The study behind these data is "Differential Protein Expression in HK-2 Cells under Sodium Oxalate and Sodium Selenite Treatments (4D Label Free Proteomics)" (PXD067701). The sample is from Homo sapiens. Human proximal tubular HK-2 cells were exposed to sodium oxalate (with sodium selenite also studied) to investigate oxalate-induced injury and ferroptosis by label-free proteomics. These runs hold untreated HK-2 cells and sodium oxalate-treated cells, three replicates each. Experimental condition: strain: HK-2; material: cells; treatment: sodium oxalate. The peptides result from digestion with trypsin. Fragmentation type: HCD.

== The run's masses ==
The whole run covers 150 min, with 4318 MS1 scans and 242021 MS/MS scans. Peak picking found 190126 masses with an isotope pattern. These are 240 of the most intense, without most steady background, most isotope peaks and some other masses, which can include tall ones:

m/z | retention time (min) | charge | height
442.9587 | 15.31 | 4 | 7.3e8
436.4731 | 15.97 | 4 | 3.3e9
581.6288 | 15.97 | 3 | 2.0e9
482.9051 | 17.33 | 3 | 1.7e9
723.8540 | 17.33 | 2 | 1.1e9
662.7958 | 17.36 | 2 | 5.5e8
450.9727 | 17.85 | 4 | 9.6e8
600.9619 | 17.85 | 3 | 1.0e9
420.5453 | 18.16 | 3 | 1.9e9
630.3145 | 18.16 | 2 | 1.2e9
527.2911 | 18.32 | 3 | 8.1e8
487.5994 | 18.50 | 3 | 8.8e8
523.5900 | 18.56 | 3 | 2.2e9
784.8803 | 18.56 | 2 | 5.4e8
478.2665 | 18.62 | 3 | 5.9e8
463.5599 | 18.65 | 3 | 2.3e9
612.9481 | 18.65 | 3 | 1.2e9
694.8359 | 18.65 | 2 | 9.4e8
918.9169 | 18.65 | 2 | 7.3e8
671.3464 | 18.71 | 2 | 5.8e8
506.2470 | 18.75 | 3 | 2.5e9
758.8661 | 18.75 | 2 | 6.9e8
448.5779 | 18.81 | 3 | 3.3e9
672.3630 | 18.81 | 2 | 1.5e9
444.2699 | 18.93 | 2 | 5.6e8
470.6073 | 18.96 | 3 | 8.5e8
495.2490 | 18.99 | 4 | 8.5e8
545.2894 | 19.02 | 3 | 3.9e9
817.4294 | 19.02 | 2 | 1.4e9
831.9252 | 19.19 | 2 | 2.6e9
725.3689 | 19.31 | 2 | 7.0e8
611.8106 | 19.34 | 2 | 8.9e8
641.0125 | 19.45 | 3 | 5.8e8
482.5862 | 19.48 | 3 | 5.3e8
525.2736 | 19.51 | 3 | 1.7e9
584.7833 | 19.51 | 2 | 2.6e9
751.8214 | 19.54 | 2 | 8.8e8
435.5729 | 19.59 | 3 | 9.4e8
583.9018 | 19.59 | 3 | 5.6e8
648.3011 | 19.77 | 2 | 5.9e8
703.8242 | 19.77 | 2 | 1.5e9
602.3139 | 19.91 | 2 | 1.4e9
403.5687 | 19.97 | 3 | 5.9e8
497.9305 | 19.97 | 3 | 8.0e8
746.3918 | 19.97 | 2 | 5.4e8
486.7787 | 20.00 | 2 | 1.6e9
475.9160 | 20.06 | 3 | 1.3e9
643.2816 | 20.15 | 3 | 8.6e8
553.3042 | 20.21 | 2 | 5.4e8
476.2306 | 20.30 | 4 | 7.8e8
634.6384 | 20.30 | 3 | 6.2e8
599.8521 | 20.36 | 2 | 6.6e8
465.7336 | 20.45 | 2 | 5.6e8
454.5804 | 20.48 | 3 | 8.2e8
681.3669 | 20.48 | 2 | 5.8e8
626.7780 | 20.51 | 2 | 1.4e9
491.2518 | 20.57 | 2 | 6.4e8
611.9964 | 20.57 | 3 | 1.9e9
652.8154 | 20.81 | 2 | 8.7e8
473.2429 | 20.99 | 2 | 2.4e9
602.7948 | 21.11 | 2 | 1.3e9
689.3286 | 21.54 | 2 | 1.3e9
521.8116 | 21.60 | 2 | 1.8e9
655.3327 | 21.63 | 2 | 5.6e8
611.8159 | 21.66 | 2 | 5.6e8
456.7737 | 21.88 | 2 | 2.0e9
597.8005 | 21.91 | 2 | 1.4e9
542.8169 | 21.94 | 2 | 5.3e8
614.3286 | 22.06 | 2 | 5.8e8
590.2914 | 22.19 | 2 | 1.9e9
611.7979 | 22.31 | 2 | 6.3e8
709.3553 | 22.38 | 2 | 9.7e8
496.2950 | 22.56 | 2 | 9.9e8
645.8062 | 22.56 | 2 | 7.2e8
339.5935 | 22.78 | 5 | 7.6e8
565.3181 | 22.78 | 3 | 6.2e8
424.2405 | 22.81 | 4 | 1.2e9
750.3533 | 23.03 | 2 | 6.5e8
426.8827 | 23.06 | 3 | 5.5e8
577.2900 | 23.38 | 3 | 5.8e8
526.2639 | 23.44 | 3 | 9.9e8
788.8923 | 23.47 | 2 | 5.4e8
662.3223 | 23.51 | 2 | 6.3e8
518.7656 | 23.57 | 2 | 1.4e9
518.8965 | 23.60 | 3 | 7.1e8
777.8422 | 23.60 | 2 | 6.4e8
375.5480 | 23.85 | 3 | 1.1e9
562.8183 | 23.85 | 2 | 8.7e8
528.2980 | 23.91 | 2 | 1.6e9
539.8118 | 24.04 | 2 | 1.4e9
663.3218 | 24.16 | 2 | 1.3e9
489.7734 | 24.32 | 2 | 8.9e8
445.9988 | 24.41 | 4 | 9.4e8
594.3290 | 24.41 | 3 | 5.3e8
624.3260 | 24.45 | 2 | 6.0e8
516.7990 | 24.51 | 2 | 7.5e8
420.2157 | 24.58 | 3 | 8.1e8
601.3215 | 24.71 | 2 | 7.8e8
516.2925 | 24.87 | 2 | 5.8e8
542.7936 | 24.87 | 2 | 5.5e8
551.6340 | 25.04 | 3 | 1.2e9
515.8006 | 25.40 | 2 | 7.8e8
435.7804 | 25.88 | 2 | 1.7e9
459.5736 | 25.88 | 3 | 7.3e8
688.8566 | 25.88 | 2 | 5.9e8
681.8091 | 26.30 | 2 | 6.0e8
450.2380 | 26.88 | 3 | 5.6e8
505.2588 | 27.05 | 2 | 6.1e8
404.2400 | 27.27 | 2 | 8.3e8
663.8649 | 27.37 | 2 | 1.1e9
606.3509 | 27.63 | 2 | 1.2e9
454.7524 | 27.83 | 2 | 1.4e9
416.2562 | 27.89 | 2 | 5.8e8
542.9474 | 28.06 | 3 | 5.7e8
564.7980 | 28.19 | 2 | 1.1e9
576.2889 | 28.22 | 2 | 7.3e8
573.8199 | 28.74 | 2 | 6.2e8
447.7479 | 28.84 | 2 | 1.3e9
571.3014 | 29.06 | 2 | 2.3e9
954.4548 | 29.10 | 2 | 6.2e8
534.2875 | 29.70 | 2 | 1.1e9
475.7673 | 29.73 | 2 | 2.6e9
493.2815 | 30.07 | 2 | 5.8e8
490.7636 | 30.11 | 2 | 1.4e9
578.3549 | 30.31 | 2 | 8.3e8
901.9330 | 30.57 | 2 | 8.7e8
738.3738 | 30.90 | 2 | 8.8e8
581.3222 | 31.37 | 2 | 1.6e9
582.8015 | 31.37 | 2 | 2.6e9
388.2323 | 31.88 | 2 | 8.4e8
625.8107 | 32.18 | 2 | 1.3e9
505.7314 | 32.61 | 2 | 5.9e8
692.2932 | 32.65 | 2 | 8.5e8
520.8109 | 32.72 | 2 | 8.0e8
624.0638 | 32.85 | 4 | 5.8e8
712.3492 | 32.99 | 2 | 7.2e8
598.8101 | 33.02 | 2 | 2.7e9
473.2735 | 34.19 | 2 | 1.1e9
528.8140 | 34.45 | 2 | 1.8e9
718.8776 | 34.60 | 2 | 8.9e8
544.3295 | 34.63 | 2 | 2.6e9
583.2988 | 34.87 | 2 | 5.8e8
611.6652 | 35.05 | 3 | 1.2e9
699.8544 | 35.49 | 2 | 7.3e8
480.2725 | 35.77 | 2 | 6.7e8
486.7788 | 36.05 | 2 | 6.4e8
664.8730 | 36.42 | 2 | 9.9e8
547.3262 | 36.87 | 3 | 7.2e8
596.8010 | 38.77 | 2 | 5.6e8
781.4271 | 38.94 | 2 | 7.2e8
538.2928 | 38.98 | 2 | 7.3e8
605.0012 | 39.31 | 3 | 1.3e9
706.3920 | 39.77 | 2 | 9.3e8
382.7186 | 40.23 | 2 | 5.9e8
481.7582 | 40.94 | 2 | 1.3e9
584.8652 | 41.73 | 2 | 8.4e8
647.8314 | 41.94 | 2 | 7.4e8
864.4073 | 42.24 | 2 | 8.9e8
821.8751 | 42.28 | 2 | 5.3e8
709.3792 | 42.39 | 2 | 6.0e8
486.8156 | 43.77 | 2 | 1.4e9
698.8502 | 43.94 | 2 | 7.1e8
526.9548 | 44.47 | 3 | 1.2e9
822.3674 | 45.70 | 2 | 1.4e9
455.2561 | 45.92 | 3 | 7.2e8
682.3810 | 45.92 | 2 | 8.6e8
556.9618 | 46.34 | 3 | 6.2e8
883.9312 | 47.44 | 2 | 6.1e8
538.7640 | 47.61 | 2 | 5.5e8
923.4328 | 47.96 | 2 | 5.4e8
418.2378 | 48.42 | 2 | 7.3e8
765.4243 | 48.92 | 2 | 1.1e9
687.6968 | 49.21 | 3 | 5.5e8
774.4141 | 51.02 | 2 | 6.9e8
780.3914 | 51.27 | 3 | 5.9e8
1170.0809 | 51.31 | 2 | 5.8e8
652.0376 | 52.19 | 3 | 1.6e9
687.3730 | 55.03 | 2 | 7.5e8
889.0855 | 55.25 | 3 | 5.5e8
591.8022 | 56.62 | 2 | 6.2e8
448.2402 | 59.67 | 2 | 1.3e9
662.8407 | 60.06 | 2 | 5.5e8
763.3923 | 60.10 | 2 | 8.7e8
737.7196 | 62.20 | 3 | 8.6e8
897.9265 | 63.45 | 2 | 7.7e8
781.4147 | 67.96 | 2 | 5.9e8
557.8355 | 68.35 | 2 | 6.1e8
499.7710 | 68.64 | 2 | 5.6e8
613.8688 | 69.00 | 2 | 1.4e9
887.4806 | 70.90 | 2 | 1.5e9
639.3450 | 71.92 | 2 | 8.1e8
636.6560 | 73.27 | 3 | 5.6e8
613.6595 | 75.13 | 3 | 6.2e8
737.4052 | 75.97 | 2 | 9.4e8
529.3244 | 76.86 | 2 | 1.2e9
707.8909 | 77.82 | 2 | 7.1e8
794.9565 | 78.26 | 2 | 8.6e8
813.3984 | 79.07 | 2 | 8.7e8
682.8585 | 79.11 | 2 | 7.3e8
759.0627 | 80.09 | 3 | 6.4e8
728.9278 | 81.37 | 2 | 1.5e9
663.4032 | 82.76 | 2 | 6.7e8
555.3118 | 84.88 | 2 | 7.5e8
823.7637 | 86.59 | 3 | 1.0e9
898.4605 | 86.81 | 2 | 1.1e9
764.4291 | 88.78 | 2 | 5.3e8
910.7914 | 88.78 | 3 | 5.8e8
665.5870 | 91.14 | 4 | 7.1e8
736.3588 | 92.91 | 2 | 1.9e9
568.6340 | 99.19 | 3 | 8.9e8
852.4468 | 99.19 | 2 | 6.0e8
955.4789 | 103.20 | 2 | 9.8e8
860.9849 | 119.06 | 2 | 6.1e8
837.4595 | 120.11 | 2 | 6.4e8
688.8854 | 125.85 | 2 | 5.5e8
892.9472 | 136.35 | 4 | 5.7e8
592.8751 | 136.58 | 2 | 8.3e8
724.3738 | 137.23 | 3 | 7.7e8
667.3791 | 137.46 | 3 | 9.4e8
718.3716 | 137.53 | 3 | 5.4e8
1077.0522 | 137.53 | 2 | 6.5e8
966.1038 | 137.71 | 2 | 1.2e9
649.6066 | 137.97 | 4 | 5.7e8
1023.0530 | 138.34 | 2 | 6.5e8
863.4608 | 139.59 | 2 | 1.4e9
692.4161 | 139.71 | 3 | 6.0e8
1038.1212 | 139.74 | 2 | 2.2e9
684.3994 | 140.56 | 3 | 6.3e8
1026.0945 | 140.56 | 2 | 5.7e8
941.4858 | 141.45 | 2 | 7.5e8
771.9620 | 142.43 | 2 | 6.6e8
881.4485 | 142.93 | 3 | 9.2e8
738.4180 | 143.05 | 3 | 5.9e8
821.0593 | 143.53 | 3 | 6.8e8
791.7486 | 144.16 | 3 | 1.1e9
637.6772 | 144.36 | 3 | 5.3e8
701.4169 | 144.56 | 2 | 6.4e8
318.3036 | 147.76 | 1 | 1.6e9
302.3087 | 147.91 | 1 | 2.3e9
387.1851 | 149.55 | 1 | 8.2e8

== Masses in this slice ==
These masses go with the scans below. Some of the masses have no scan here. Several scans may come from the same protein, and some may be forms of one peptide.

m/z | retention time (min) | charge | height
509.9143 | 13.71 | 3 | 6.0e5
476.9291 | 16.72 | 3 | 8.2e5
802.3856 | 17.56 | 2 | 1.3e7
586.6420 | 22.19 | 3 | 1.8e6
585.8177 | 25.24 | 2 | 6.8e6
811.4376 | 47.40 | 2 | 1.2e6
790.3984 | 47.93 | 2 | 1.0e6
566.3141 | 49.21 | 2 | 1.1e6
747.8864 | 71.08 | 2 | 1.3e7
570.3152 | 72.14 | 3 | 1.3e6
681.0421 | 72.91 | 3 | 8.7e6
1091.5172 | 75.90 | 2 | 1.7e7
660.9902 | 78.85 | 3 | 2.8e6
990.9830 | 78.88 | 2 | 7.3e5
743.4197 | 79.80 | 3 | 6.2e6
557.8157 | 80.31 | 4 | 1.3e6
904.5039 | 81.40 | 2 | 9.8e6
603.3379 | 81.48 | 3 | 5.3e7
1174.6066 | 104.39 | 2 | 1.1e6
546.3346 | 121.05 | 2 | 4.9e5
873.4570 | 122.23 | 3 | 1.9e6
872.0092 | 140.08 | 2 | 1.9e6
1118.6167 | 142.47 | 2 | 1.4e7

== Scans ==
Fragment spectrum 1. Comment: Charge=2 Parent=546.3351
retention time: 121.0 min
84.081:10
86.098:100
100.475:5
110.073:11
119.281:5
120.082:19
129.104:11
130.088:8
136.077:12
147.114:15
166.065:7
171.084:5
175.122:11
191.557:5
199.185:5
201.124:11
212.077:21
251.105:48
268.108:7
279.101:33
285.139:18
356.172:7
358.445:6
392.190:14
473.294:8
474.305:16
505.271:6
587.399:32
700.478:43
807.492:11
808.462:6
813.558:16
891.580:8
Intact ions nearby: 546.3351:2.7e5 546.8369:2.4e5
Fragment matches: 86.098 imm(L/I), 136.077 imm(Y), 175.122 y1, 201.124 internal LS, 251.105 a2, 279.101 b2, 392.190 b3, 474.305 y4, 505.271 b4, 587.399 y5, 700.478 y6, 813.558 y7
Candidates:
#1 DYILLSLVR: 0.99

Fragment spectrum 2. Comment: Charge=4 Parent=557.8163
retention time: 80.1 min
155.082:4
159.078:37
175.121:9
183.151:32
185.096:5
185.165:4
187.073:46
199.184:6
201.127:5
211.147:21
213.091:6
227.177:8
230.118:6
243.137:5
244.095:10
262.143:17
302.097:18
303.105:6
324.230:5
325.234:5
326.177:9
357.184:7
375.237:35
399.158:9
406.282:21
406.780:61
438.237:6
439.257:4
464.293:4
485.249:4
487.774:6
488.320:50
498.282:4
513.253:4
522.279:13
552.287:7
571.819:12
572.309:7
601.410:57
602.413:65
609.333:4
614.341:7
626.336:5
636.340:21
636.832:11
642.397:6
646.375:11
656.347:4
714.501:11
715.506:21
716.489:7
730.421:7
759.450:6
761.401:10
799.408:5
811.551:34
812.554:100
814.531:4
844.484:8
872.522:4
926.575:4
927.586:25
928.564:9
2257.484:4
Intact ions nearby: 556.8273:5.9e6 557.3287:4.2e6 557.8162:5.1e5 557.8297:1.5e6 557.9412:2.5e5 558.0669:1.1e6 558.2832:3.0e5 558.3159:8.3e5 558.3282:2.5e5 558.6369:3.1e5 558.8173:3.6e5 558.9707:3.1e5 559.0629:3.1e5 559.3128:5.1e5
Fragment matches: 262.143 y2, 326.177 b6-NH3(2+), 488.320 y4, 522.279 b9(2+), 571.819 b10(2+), 601.410 y5, 636.340 b11(2+), 844.484 y7
Candidates:
#1 APHKPHEVFVELNELLLDK: 0.90
Probably mixed in: DADPILISLR (2+), giving 175.121 y1, 187.073 b2, 375.237 y3, 399.158 b4, 811.551 y7, 926.575 y8

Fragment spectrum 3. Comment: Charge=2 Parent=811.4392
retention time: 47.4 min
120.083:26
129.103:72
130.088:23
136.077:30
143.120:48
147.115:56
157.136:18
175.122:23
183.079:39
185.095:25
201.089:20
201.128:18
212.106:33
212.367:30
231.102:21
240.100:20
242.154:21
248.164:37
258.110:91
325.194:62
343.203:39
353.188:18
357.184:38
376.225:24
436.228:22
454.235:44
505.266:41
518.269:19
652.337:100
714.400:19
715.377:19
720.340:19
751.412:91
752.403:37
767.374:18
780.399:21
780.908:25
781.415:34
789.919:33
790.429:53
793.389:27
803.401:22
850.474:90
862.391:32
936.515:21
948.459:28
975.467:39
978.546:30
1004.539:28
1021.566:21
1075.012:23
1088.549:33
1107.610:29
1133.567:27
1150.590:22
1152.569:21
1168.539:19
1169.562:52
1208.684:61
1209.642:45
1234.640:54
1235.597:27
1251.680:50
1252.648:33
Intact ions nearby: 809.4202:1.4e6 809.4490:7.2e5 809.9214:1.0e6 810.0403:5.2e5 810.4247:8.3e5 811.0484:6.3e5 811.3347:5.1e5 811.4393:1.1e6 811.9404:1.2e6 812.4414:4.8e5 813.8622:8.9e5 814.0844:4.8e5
Fragment matches: 120.083 imm(F), 129.103 y1-H2O, 130.088 y1-NH3, 147.115 y1, 183.079 b2-H2O, 201.089 b2, 240.100 b3-H2O, 242.154 internal AGI, 248.164 y2, 258.110 b3, 343.203 internal AGIT, 353.188 b4-H2O, 376.225 y3, 436.228 b8(2+), 454.235 b5-H2O, 505.266 y4, 652.337 y5, 751.412 y6, 850.474 y7, 1004.539 y8-NH3, 1021.566 y8, 1234.640 y10-NH3, 1251.680 y10
Candidates:
#1 EAGITEK[+43.0058]VVFEQTK: 0.90

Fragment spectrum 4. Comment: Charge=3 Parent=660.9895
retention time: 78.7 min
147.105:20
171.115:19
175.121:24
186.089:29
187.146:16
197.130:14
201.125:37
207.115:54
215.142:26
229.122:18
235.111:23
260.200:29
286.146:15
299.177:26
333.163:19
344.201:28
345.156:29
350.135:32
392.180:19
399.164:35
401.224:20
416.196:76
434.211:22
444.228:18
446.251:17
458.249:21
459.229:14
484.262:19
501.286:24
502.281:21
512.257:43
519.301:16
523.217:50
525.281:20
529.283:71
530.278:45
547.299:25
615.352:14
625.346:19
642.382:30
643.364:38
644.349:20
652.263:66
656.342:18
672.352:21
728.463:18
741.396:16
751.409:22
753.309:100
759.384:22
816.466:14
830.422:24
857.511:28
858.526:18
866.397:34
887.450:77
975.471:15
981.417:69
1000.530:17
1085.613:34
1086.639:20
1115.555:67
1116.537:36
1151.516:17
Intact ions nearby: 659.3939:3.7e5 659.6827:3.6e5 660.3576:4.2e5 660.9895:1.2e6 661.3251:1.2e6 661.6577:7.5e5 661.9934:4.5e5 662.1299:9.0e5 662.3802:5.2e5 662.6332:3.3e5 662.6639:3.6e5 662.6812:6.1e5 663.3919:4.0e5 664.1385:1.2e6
Fragment matches: 175.121 y1, 392.180 y3, 401.224 internal PGVF, 444.228 b9(2+), 523.217 y4, 525.281 b5, 652.263 y5, 656.342 b13-H2O(2+), 672.352 b6, 753.309 y6, 759.384 b7, 830.422 b8, 866.397 y7, 887.450 b9, 981.417 y8, 1000.530 b10, 1115.555 b11, 1151.516 y10
Candidates:
#1 DRPGVFSAGLDLTEMC[+57.0215]GR: 0.99

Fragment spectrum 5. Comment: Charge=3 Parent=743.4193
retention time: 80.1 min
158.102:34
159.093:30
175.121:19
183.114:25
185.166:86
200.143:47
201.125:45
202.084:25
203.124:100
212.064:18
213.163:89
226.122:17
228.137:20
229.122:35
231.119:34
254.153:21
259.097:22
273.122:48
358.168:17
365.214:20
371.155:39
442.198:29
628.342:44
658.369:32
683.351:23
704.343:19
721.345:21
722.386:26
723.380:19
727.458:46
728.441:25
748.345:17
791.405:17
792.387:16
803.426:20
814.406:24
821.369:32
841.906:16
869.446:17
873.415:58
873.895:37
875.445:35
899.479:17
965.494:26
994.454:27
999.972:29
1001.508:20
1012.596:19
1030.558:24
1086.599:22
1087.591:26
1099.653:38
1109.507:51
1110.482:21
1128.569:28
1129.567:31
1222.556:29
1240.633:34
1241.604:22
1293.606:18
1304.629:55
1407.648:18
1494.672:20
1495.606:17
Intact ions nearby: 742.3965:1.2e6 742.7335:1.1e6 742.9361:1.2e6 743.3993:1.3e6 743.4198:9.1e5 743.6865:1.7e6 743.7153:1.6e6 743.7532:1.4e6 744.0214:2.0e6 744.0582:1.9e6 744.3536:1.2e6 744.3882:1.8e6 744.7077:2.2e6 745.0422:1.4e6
Fragment matches: 658.369 y11-NH3(2+), 814.406 b14(2+), 1030.558 y17(2+), 1086.599 y9
Candidates:
#1 APHKPHEVFVELNELLLDK: 0.60
Probably mixed in: MVEEVFSNAIDC[+57.0215]LSDEDKK (3+), giving 994.454 y8, 1222.556 y10, 1293.606 y11, 1407.648 y12, 1494.672 y13

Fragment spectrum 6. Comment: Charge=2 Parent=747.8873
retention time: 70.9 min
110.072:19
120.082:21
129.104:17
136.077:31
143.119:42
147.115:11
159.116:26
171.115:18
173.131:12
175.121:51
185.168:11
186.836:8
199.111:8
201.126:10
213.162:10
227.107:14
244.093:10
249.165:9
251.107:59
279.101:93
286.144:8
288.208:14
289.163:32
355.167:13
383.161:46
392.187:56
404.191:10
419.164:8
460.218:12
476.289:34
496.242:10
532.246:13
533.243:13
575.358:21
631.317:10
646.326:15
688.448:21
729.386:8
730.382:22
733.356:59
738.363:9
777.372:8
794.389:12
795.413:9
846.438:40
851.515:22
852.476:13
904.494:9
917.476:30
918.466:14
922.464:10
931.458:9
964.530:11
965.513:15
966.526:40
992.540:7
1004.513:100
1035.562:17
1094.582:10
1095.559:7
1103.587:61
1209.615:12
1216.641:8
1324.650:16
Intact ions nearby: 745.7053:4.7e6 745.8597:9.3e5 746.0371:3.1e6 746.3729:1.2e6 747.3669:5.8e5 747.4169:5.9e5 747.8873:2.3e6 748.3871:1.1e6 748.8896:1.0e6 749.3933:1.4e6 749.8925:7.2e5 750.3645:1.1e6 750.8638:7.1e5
Fragment matches: 136.077 imm(Y), 143.119 a2, 171.115 b2, 175.121 y1, 286.144 b3, 383.161 b4-H2O, 392.187 internal DYL, 476.289 y4, 575.358 y5, 688.448 y6, 851.515 y7, 966.526 y8, 1094.582 y9, 1209.615 y10, 1324.650 y11
Candidates:
#1 GIDDQDYLVSLTR: 0.99

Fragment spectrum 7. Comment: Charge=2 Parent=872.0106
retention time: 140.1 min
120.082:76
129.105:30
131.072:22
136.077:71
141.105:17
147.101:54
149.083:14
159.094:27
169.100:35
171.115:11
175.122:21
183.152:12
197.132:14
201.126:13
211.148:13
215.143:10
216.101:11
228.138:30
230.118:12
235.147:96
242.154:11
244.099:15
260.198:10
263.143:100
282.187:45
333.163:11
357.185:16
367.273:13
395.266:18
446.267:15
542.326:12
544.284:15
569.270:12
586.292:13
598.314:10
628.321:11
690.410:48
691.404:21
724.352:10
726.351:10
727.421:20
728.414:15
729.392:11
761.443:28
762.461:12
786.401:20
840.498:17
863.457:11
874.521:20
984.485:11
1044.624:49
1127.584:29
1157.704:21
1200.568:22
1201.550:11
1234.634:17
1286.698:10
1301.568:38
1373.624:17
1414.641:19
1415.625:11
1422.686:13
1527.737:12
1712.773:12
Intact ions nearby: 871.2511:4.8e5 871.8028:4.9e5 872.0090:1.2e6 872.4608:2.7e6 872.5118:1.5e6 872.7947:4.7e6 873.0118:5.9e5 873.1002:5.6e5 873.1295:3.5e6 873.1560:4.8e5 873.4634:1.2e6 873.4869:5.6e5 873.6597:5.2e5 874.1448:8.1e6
Fragment matches: 120.082 imm(F), 159.094 imm(W), 228.138 b2, 260.198 y2, 395.266 internal IIAP, 446.267 y3, 586.292 b5, 690.410 y5, 761.443 y6, 874.521 y7, 1044.624 y9, 1157.704 y10
Candidates:
#1 LNETQLGIIAPFWLK: 0.99

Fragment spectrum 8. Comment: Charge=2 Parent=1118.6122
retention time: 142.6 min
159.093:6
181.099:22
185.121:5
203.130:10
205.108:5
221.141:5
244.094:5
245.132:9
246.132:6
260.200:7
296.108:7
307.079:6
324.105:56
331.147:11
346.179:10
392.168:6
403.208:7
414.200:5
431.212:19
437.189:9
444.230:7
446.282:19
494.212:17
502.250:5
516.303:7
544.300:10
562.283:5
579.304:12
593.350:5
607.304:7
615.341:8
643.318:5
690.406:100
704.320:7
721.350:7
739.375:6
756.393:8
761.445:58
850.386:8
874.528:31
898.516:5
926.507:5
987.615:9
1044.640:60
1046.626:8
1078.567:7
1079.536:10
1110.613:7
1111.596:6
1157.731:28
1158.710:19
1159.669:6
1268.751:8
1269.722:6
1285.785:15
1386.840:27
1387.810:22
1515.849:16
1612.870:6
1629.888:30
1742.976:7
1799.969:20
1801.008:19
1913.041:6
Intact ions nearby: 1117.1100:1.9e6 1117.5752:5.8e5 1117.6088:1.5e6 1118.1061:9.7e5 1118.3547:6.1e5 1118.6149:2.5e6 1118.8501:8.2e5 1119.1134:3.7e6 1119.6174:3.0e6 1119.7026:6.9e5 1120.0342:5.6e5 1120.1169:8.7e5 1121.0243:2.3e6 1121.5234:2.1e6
Relative to scan 7, the neutral mass is about 493.20 Da heavier. Shared peaks include scan 7's y2, y5, y6, y7 and y9. Shifted by that mass: that scan's b2 to 721.350 (b6 here).
Fragment matches: 159.093 imm(W), 244.094 internal NE, 245.132 internal PF, 260.200 y2, 296.108 a2, 324.105 b2, 331.147 internal C[+57.0215]IG, 414.200 internal GLNE, 431.212 internal PFW, 437.189 b3, 444.230 internal C[+57.0215]IGL, 446.282 y3, 494.212 b4, 502.250 internal APFW, 544.300 internal PFWL, 579.304 a5, 593.350 y4, 607.304 b5, 690.406 y5, 704.320 b6-NH3, 721.350 b6, 761.445 y6, 850.386 b7, 874.528 y7, 987.615 y8, 1044.640 y9, 1157.731 y10, 1268.751 y11-NH3, 1285.785 y11, 1386.840 y12
Candidates:
#1 YC[+57.0215]IGLNETQLGIIAPFWLK: 0.99

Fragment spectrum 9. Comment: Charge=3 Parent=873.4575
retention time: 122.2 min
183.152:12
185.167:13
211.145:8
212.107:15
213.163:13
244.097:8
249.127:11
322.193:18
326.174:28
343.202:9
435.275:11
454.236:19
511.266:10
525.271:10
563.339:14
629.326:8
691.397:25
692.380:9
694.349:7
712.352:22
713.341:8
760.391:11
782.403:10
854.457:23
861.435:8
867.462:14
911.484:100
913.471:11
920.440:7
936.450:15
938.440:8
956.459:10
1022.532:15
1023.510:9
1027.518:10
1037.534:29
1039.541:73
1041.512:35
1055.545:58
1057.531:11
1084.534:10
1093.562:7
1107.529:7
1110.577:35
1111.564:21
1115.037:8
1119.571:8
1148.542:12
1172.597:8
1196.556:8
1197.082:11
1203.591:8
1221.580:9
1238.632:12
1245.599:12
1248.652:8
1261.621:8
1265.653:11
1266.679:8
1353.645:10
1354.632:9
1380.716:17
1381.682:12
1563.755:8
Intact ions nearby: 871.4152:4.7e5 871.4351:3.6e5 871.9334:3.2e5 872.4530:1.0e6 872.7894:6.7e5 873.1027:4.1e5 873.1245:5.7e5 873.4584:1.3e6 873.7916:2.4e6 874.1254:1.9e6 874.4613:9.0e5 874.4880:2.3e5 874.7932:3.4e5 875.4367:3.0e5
Fragment matches: 183.152 internal PL-CO, 211.145 internal PL, 244.097 internal DQ, 249.127 a2, 322.193 y2, 326.174 internal PLD, 435.275 y3, 454.236 internal PLDQ, 525.271 internal PLDQA, 563.339 y4, 691.397 y5, 694.349 b6-H2O, 712.352 b6, 782.403 y13(2+), 854.457 y6, 867.462 precursor-H2O(3+), 911.484 y7, 938.440 b8-H2O, 956.459 b8, 1022.532 y17(2+), 1037.534 b9-H2O, 1039.541 y8, 1055.545 b9, 1093.562 y9-NH3, 1110.577 y9, 1221.580 y10-NH3, 1238.632 y10, 1248.652 b11-NH3, 1265.653 b11, 1353.645 y11, 1380.716 b12
Candidates:
#1 EFANIHPFVPLDQAQGYQQLFR: 0.99

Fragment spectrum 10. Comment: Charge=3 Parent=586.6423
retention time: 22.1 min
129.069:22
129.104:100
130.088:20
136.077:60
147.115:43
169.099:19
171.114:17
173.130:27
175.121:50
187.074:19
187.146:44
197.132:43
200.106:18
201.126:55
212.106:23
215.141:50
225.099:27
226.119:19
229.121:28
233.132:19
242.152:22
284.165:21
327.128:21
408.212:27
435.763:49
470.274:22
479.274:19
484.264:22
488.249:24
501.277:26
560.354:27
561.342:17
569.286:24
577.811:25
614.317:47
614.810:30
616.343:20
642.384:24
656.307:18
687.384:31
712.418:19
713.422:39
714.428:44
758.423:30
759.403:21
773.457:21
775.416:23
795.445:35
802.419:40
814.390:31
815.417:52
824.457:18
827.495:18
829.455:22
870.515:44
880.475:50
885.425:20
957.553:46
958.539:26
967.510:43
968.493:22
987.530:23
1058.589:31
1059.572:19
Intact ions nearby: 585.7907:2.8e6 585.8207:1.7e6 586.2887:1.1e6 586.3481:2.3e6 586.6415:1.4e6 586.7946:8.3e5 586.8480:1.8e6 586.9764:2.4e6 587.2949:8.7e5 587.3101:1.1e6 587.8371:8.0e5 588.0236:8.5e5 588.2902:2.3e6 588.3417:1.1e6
Fragment matches: 129.069 b2, 136.077 imm(Y), 175.121 y1, 242.152 b3, 614.317 y10(2+), 815.417 y14(2+), 880.475 y7, 967.510 y8
Candidates:
#1 GALTSTPYSPTQHLER: 0.85

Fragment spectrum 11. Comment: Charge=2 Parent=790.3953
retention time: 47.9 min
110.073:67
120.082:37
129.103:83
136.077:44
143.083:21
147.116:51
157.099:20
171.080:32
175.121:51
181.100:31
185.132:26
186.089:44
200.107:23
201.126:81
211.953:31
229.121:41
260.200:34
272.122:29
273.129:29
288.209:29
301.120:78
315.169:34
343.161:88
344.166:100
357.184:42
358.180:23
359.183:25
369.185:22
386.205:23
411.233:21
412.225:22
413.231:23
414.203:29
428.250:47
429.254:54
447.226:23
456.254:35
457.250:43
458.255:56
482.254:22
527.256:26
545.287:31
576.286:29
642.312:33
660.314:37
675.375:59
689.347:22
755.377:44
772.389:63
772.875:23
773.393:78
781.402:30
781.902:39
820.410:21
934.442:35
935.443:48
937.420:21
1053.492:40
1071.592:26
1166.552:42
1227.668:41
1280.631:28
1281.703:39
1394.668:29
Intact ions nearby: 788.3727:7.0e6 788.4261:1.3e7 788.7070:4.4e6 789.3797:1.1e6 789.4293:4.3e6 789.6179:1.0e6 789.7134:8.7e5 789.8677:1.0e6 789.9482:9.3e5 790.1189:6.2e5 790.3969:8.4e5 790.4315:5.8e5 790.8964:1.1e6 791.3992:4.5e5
Fragment matches: 129.103 y1-H2O, 136.077 imm(Y), 147.116 y1, 186.089 b2, 301.120 b3, 315.169 y3-H2O, 386.205 a4, 414.203 b4, 447.226 y4, 527.256 y9(2+), 689.347 y6, 781.402 precursor-H2O(2+), 781.902 precursor-H2O(2+)+i, 1053.492 y9, 1166.552 y10, 1394.668 y12
Candidates:
#1 GQDLLNSYIENEGK: 0.99

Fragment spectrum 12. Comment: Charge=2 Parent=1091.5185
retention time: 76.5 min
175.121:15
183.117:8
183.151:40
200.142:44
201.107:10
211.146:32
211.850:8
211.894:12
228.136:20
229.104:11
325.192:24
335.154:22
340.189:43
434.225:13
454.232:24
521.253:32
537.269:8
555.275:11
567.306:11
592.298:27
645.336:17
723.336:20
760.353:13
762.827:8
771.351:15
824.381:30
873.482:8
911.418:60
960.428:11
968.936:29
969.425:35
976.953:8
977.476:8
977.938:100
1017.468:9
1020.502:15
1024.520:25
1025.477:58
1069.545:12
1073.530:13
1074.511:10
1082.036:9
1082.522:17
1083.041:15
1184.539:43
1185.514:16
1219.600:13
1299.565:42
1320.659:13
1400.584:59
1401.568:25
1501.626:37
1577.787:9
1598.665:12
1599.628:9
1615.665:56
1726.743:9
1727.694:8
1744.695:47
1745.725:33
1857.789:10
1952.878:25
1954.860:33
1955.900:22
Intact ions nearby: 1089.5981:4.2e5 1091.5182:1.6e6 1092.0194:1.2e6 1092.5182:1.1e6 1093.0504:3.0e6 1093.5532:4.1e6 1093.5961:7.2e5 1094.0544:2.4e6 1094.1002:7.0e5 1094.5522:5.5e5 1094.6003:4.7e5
Fragment matches: 175.121 y1, 183.151 internal LP-CO, 200.142 a2, 211.146 internal LP, 228.136 b2, 325.192 b3, 335.154 y2, 340.189 internal PIE, 434.225 y3, 454.232 internal PIEN, 521.253 y4, 567.306 b5, 592.298 y5, 723.336 y6, 824.381 y7, 911.418 y8, 968.936 y17-H2O(2+), 969.425 y17-NH3(2+), 977.938 y17(2+), 1024.520 y9, 1025.477 y18-H2O(2+), 1082.522 precursor-H2O(2+), 1184.539 y10, 1299.565 y11, 1400.584 y12, 1501.626 y13, 1598.665 y14-NH3, 1615.665 y14, 1726.743 y15-H2O, 1727.694 y15-NH3, 1857.789 y16, 1954.860 y17
Candidates:
#1 NLPIENTTDC[+57.0215]LSTMASVC[+57.0215]R: 0.99

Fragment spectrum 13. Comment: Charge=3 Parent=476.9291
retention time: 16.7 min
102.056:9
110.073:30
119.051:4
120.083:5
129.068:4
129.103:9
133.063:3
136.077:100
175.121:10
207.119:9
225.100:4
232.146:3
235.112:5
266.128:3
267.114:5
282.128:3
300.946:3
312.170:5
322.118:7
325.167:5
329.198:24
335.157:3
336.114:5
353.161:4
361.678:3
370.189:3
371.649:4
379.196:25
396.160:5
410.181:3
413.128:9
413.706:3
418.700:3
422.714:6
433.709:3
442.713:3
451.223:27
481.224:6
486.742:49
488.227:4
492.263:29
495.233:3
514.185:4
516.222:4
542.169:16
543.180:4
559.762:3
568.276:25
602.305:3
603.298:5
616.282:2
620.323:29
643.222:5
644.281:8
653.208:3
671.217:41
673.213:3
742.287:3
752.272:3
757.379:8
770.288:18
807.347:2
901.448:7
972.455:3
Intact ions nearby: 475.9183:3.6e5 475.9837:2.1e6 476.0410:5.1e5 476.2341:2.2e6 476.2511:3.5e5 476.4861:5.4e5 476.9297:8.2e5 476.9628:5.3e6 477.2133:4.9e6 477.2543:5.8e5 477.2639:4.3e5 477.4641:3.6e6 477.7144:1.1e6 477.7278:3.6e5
Fragment matches: none
Candidates: unidentified

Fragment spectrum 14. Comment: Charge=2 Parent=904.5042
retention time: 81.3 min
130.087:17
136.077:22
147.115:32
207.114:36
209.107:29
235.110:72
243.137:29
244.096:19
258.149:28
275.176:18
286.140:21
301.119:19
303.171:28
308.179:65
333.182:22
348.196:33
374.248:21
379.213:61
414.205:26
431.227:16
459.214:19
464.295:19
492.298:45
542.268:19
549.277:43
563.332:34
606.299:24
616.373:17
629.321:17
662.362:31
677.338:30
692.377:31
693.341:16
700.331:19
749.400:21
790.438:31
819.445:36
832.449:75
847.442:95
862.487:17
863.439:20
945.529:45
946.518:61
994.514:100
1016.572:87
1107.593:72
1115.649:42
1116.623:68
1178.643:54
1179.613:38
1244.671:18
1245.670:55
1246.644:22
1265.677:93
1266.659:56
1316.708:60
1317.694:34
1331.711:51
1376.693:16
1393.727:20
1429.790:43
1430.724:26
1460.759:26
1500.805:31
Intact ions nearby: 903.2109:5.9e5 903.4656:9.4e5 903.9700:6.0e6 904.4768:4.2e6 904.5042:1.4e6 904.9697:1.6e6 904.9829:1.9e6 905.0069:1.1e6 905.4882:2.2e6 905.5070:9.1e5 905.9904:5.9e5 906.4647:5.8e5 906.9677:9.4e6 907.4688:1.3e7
Fragment matches: 130.087 y1-NH3, 147.115 y1, 258.149 y2-H2O, 308.179 b3, 333.182 y3, 379.213 b4, 492.298 b5, 563.332 b6, 606.299 y5, 677.338 y6, 692.377 b7, 749.400 b8, 819.445 y16(2+), 862.487 b9, 946.518 y9, 1116.623 y11, 1245.670 y12, 1316.708 y13, 1429.790 y14, 1500.805 y15
Candidates:
#1 VAHALAEGLGVIAC[+57.0215]IGEK: 0.98
Probably mixed in: AYLESEVAISEELVQK (2+), giving 235.110 b2, 275.176 y2, 348.196 b3, 616.373 y5, 832.449 y7, 1016.572 y9, 1115.649 y10, 1460.759 y13

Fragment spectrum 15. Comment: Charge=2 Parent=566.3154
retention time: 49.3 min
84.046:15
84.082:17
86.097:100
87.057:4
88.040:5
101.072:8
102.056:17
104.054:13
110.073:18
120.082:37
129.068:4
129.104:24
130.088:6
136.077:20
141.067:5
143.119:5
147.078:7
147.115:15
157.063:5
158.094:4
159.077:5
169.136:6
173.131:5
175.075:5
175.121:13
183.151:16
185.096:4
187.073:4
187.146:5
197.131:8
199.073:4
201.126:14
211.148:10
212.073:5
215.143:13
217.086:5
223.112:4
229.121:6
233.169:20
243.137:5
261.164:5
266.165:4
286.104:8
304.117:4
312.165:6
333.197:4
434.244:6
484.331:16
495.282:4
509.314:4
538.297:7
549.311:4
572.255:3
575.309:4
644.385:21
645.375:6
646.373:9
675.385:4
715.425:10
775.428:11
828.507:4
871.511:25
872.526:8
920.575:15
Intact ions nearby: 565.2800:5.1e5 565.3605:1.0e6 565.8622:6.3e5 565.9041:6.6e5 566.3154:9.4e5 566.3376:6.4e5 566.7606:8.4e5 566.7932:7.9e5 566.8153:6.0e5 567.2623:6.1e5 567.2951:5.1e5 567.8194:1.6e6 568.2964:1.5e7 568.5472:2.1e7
Fragment matches: 84.046 imm(E-H2O), 84.082 imm(K-NH3), 86.097 imm(L/I), 102.056 imm(E), 129.104 y1-H2O, 130.088 y1-NH3, 147.078 a2, 147.115 y1, 157.063 b2-H2O, 175.075 b2, 286.104 b3-H2O, 304.117 b3, 333.197 y2, 434.244 y3, 644.385 y5, 715.425 y6, 828.507 y7
Candidates:
#1 SSELAPITWK: 0.99

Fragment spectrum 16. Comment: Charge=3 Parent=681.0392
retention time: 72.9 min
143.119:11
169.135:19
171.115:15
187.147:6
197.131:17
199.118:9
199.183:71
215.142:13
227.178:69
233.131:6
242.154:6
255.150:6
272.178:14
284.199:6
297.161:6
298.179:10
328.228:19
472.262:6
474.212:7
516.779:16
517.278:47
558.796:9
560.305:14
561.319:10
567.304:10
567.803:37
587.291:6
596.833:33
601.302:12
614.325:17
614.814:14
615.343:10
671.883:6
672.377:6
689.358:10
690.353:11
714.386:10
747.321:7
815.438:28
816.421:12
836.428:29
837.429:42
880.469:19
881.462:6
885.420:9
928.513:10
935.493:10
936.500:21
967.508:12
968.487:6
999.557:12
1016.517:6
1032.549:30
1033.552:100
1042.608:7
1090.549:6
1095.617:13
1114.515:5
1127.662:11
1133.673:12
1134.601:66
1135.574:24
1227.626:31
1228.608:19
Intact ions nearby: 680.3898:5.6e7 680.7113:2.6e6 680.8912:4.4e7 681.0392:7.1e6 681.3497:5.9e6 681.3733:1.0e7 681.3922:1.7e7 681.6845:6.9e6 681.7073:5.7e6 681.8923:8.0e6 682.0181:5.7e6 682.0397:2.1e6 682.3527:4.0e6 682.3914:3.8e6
Fragment matches: 143.119 a2, 171.115 b2, 284.199 b3, 880.469 y7, 967.508 y8, 1227.626 y10
Candidates:
#1 GLLGALTSTPYSPTQHLER: 0.90

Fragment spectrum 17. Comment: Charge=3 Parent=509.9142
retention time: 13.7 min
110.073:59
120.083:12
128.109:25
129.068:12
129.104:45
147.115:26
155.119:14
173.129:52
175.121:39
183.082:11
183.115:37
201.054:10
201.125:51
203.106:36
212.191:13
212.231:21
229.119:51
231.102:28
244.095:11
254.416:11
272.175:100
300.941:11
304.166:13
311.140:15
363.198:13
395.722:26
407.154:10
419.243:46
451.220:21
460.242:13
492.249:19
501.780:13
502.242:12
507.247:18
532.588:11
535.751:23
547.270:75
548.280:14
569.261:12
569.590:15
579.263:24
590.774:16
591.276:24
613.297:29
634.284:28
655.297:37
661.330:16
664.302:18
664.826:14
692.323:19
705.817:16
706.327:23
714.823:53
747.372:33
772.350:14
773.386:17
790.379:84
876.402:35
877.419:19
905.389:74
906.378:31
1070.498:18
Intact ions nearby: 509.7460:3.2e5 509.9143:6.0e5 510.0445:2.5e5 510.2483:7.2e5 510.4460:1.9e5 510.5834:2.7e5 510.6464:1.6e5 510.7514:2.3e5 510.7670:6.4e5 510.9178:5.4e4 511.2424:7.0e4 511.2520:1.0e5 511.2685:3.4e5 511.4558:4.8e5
Fragment matches: 110.073 imm(H), 173.129 a2, 175.121 y1, 183.115 b2-H2O, 201.125 b2, 304.166 y2, 507.247 y8(2+), 535.751 y9(2+), 590.774 y10-H2O(2+), 591.276 y10-NH3(2+), 634.284 y5, 655.297 y11-H2O(2+), 664.302 y11(2+), 705.817 y12-H2O(2+), 706.327 y12-NH3(2+), 714.823 y12(2+), 747.372 y6, 876.402 y7, 877.419 b8-NH3, 1070.498 y9
Candidates:
#1 VTEQGHELSNEER: 0.99

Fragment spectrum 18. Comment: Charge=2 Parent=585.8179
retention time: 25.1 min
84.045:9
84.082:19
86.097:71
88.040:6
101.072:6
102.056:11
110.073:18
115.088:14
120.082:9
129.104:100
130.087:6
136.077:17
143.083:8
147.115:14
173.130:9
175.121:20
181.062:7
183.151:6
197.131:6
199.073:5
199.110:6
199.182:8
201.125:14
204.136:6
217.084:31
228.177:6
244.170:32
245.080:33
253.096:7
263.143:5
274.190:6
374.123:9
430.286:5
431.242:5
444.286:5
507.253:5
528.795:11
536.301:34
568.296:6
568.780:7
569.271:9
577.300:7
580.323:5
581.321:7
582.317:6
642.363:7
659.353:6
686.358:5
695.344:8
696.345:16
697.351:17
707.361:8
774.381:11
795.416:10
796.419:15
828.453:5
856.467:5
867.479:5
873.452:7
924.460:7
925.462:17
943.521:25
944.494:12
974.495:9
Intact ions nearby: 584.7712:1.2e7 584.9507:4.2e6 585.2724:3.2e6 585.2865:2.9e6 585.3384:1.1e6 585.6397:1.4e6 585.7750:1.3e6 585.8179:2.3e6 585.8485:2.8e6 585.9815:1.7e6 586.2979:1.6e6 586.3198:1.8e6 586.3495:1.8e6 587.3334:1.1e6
Fragment matches: 84.045 imm(Q-NH3), 86.097 imm(L/I), 88.040 imm(D), 101.072 imm(Q), 175.121 y1, 197.131 b2, 431.242 y4, 577.300 precursor-NH3(2+), 659.353 y6, 774.381 y7, 873.452 y8, 974.495 y9
Candidates:
#1 VPTVDLDAQGR: 0.90

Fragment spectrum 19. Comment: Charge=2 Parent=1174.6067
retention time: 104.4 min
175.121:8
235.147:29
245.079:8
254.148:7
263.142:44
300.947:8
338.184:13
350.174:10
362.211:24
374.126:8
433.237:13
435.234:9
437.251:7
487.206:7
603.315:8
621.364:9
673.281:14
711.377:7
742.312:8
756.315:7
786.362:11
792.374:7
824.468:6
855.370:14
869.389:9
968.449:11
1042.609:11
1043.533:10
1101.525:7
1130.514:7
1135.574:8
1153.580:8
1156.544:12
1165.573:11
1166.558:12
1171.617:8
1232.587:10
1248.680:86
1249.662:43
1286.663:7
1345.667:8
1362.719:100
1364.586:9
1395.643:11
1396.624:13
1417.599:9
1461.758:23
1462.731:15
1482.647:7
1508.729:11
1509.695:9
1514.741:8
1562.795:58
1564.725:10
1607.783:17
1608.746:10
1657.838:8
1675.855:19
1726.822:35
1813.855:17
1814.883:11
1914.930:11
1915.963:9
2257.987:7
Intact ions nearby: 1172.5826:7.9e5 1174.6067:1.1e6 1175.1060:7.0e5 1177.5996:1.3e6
Fragment matches: 175.121 y1, 338.184 y2, 437.251 y3, 487.206 internal DEEL, 621.364 y5, 673.281 b6, 786.362 b7, 869.389 b8-H2O, 968.449 b9-H2O, 1165.573 precursor-H2O(2+), 1248.680 y11, 1345.667 y12-NH3, 1362.719 y12, 1395.643 b13-H2O, 1396.624 b13-NH3, 1461.758 y13, 1509.695 b14-H2O, 1562.795 y14
Candidates:
#1 GEDEELLTVNPESNSLALVYR: 0.90

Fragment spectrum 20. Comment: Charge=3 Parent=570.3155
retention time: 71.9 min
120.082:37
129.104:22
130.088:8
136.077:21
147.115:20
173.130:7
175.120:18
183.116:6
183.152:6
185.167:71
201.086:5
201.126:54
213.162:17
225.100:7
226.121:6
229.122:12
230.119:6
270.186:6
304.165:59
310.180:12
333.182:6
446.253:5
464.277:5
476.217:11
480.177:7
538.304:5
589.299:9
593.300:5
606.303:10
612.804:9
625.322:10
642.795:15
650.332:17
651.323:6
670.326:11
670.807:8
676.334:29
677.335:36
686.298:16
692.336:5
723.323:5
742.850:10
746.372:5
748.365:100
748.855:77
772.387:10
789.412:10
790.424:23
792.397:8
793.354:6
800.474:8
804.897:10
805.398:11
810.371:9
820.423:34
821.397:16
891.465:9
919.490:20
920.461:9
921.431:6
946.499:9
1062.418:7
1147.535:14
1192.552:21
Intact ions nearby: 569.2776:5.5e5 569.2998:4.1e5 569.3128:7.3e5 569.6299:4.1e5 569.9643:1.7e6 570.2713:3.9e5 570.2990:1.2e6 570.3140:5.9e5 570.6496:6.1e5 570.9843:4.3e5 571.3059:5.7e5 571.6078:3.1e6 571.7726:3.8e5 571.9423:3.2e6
Relative to scan 14, the neutral mass is about 99.07 Da lighter. The peaks in common include that scan's y1, y3, y5, y6 and y9. Shifted by that mass: that scan's b7 to 593.300 (b6 here), b8 to 650.332 (b7 here).
Fragment matches: 129.104 y1-H2O, 130.088 y1-NH3, 147.115 y1, 333.182 y3, 446.253 y4, 593.300 b6, 606.303 y5, 650.332 b7, 677.335 y6, 772.387 y7-H2O, 790.424 y7, 820.423 b9, 919.490 b10, 946.499 y9
Candidates:
#1 AHALAEGLGVIAC[+57.0215]IGEK: 0.99

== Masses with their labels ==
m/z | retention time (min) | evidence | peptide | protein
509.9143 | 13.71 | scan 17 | VTEQGHELSNEER | YWHAB
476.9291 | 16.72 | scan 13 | no label | -
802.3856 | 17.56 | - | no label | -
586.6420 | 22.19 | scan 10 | GALTSTPYSPTQHLER | CYRIB
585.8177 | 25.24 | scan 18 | VPTVDLDAQGR | AQR
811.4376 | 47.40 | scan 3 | EAGITEK[+43.0058]VVFEQTK | TPI1
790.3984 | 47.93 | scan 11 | GQDLLNSYIENEGK | HSPA4L
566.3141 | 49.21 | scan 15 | SSELAPITWK | GLDC
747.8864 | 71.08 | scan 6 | GIDDQDYLVSLTR | PIP4K2C
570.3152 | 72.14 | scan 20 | AHALAEGLGVIAC[+57.0215]IGEK | TPI1
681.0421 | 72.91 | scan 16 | GLLGALTSTPYSPTQHLER | CYRIB
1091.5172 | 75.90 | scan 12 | NLPIENTTDC[+57.0215]LSTMASVC[+57.0215]R | CYRIB
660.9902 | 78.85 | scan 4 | DRPGVFSAGLDLTEMC[+57.0215]GR | ECI1
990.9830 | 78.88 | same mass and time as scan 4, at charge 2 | DRPGVFSAGLDLTEMC[+57.0215]GR | ECI1
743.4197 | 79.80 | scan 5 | APHKPHEVFVELNELLLDK (uncertain) | SLC4A2, if the peptide is right
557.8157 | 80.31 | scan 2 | APHKPHEVFVELNELLLDK | SLC4A2
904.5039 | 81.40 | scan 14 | VAHALAEGLGVIAC[+57.0215]IGEK | TPI1
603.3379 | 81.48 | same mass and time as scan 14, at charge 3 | VAHALAEGLGVIAC[+57.0215]IGEK | TPI1
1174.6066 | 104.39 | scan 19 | GEDEELLTVNPESNSLALVYR | OGFOD1
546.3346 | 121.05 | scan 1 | DYILLSLVR | AQR
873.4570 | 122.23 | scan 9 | EFANIHPFVPLDQAQGYQQLFR | GLDC
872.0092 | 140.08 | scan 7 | LNETQLGIIAPFWLK | ECI1
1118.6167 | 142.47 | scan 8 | YC[+57.0215]IGLNETQLGIIAPFWLK | ECI1

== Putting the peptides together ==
- Scans 1 and 18: 2 peptides of RNA helicase aquarius (AQR, O60306). These scans cover residues 1128-1138 and 1269-1277 of its 1485 residues.
- Scans 3, 14 and 20: 3 peptides of Triosephosphate isomerase (TPI1, P60174). These scans cover residues 114-131 and 136-149 of its 249 residues.
- Scans 4, 7 and 8: 3 peptides of Enoyl-CoA delta isomerase 1, mitochondrial (ECI1, P42126). These scans cover residues 99-116 and 172-190 of its 302 residues.
- Scans 9 and 15: 2 peptides of Glycine dehydrogenase (decarboxylating), mitochondrial (GLDC, P23378). These scans cover residues 565-596 of its 1020 residues.
- Scans 10, 12 and 16: 3 peptides of CYFIP-related Rac1 interactor B (CYRIB, Q9NUQ9). These scans cover residues 106-124 and 214-232 of its 324 residues.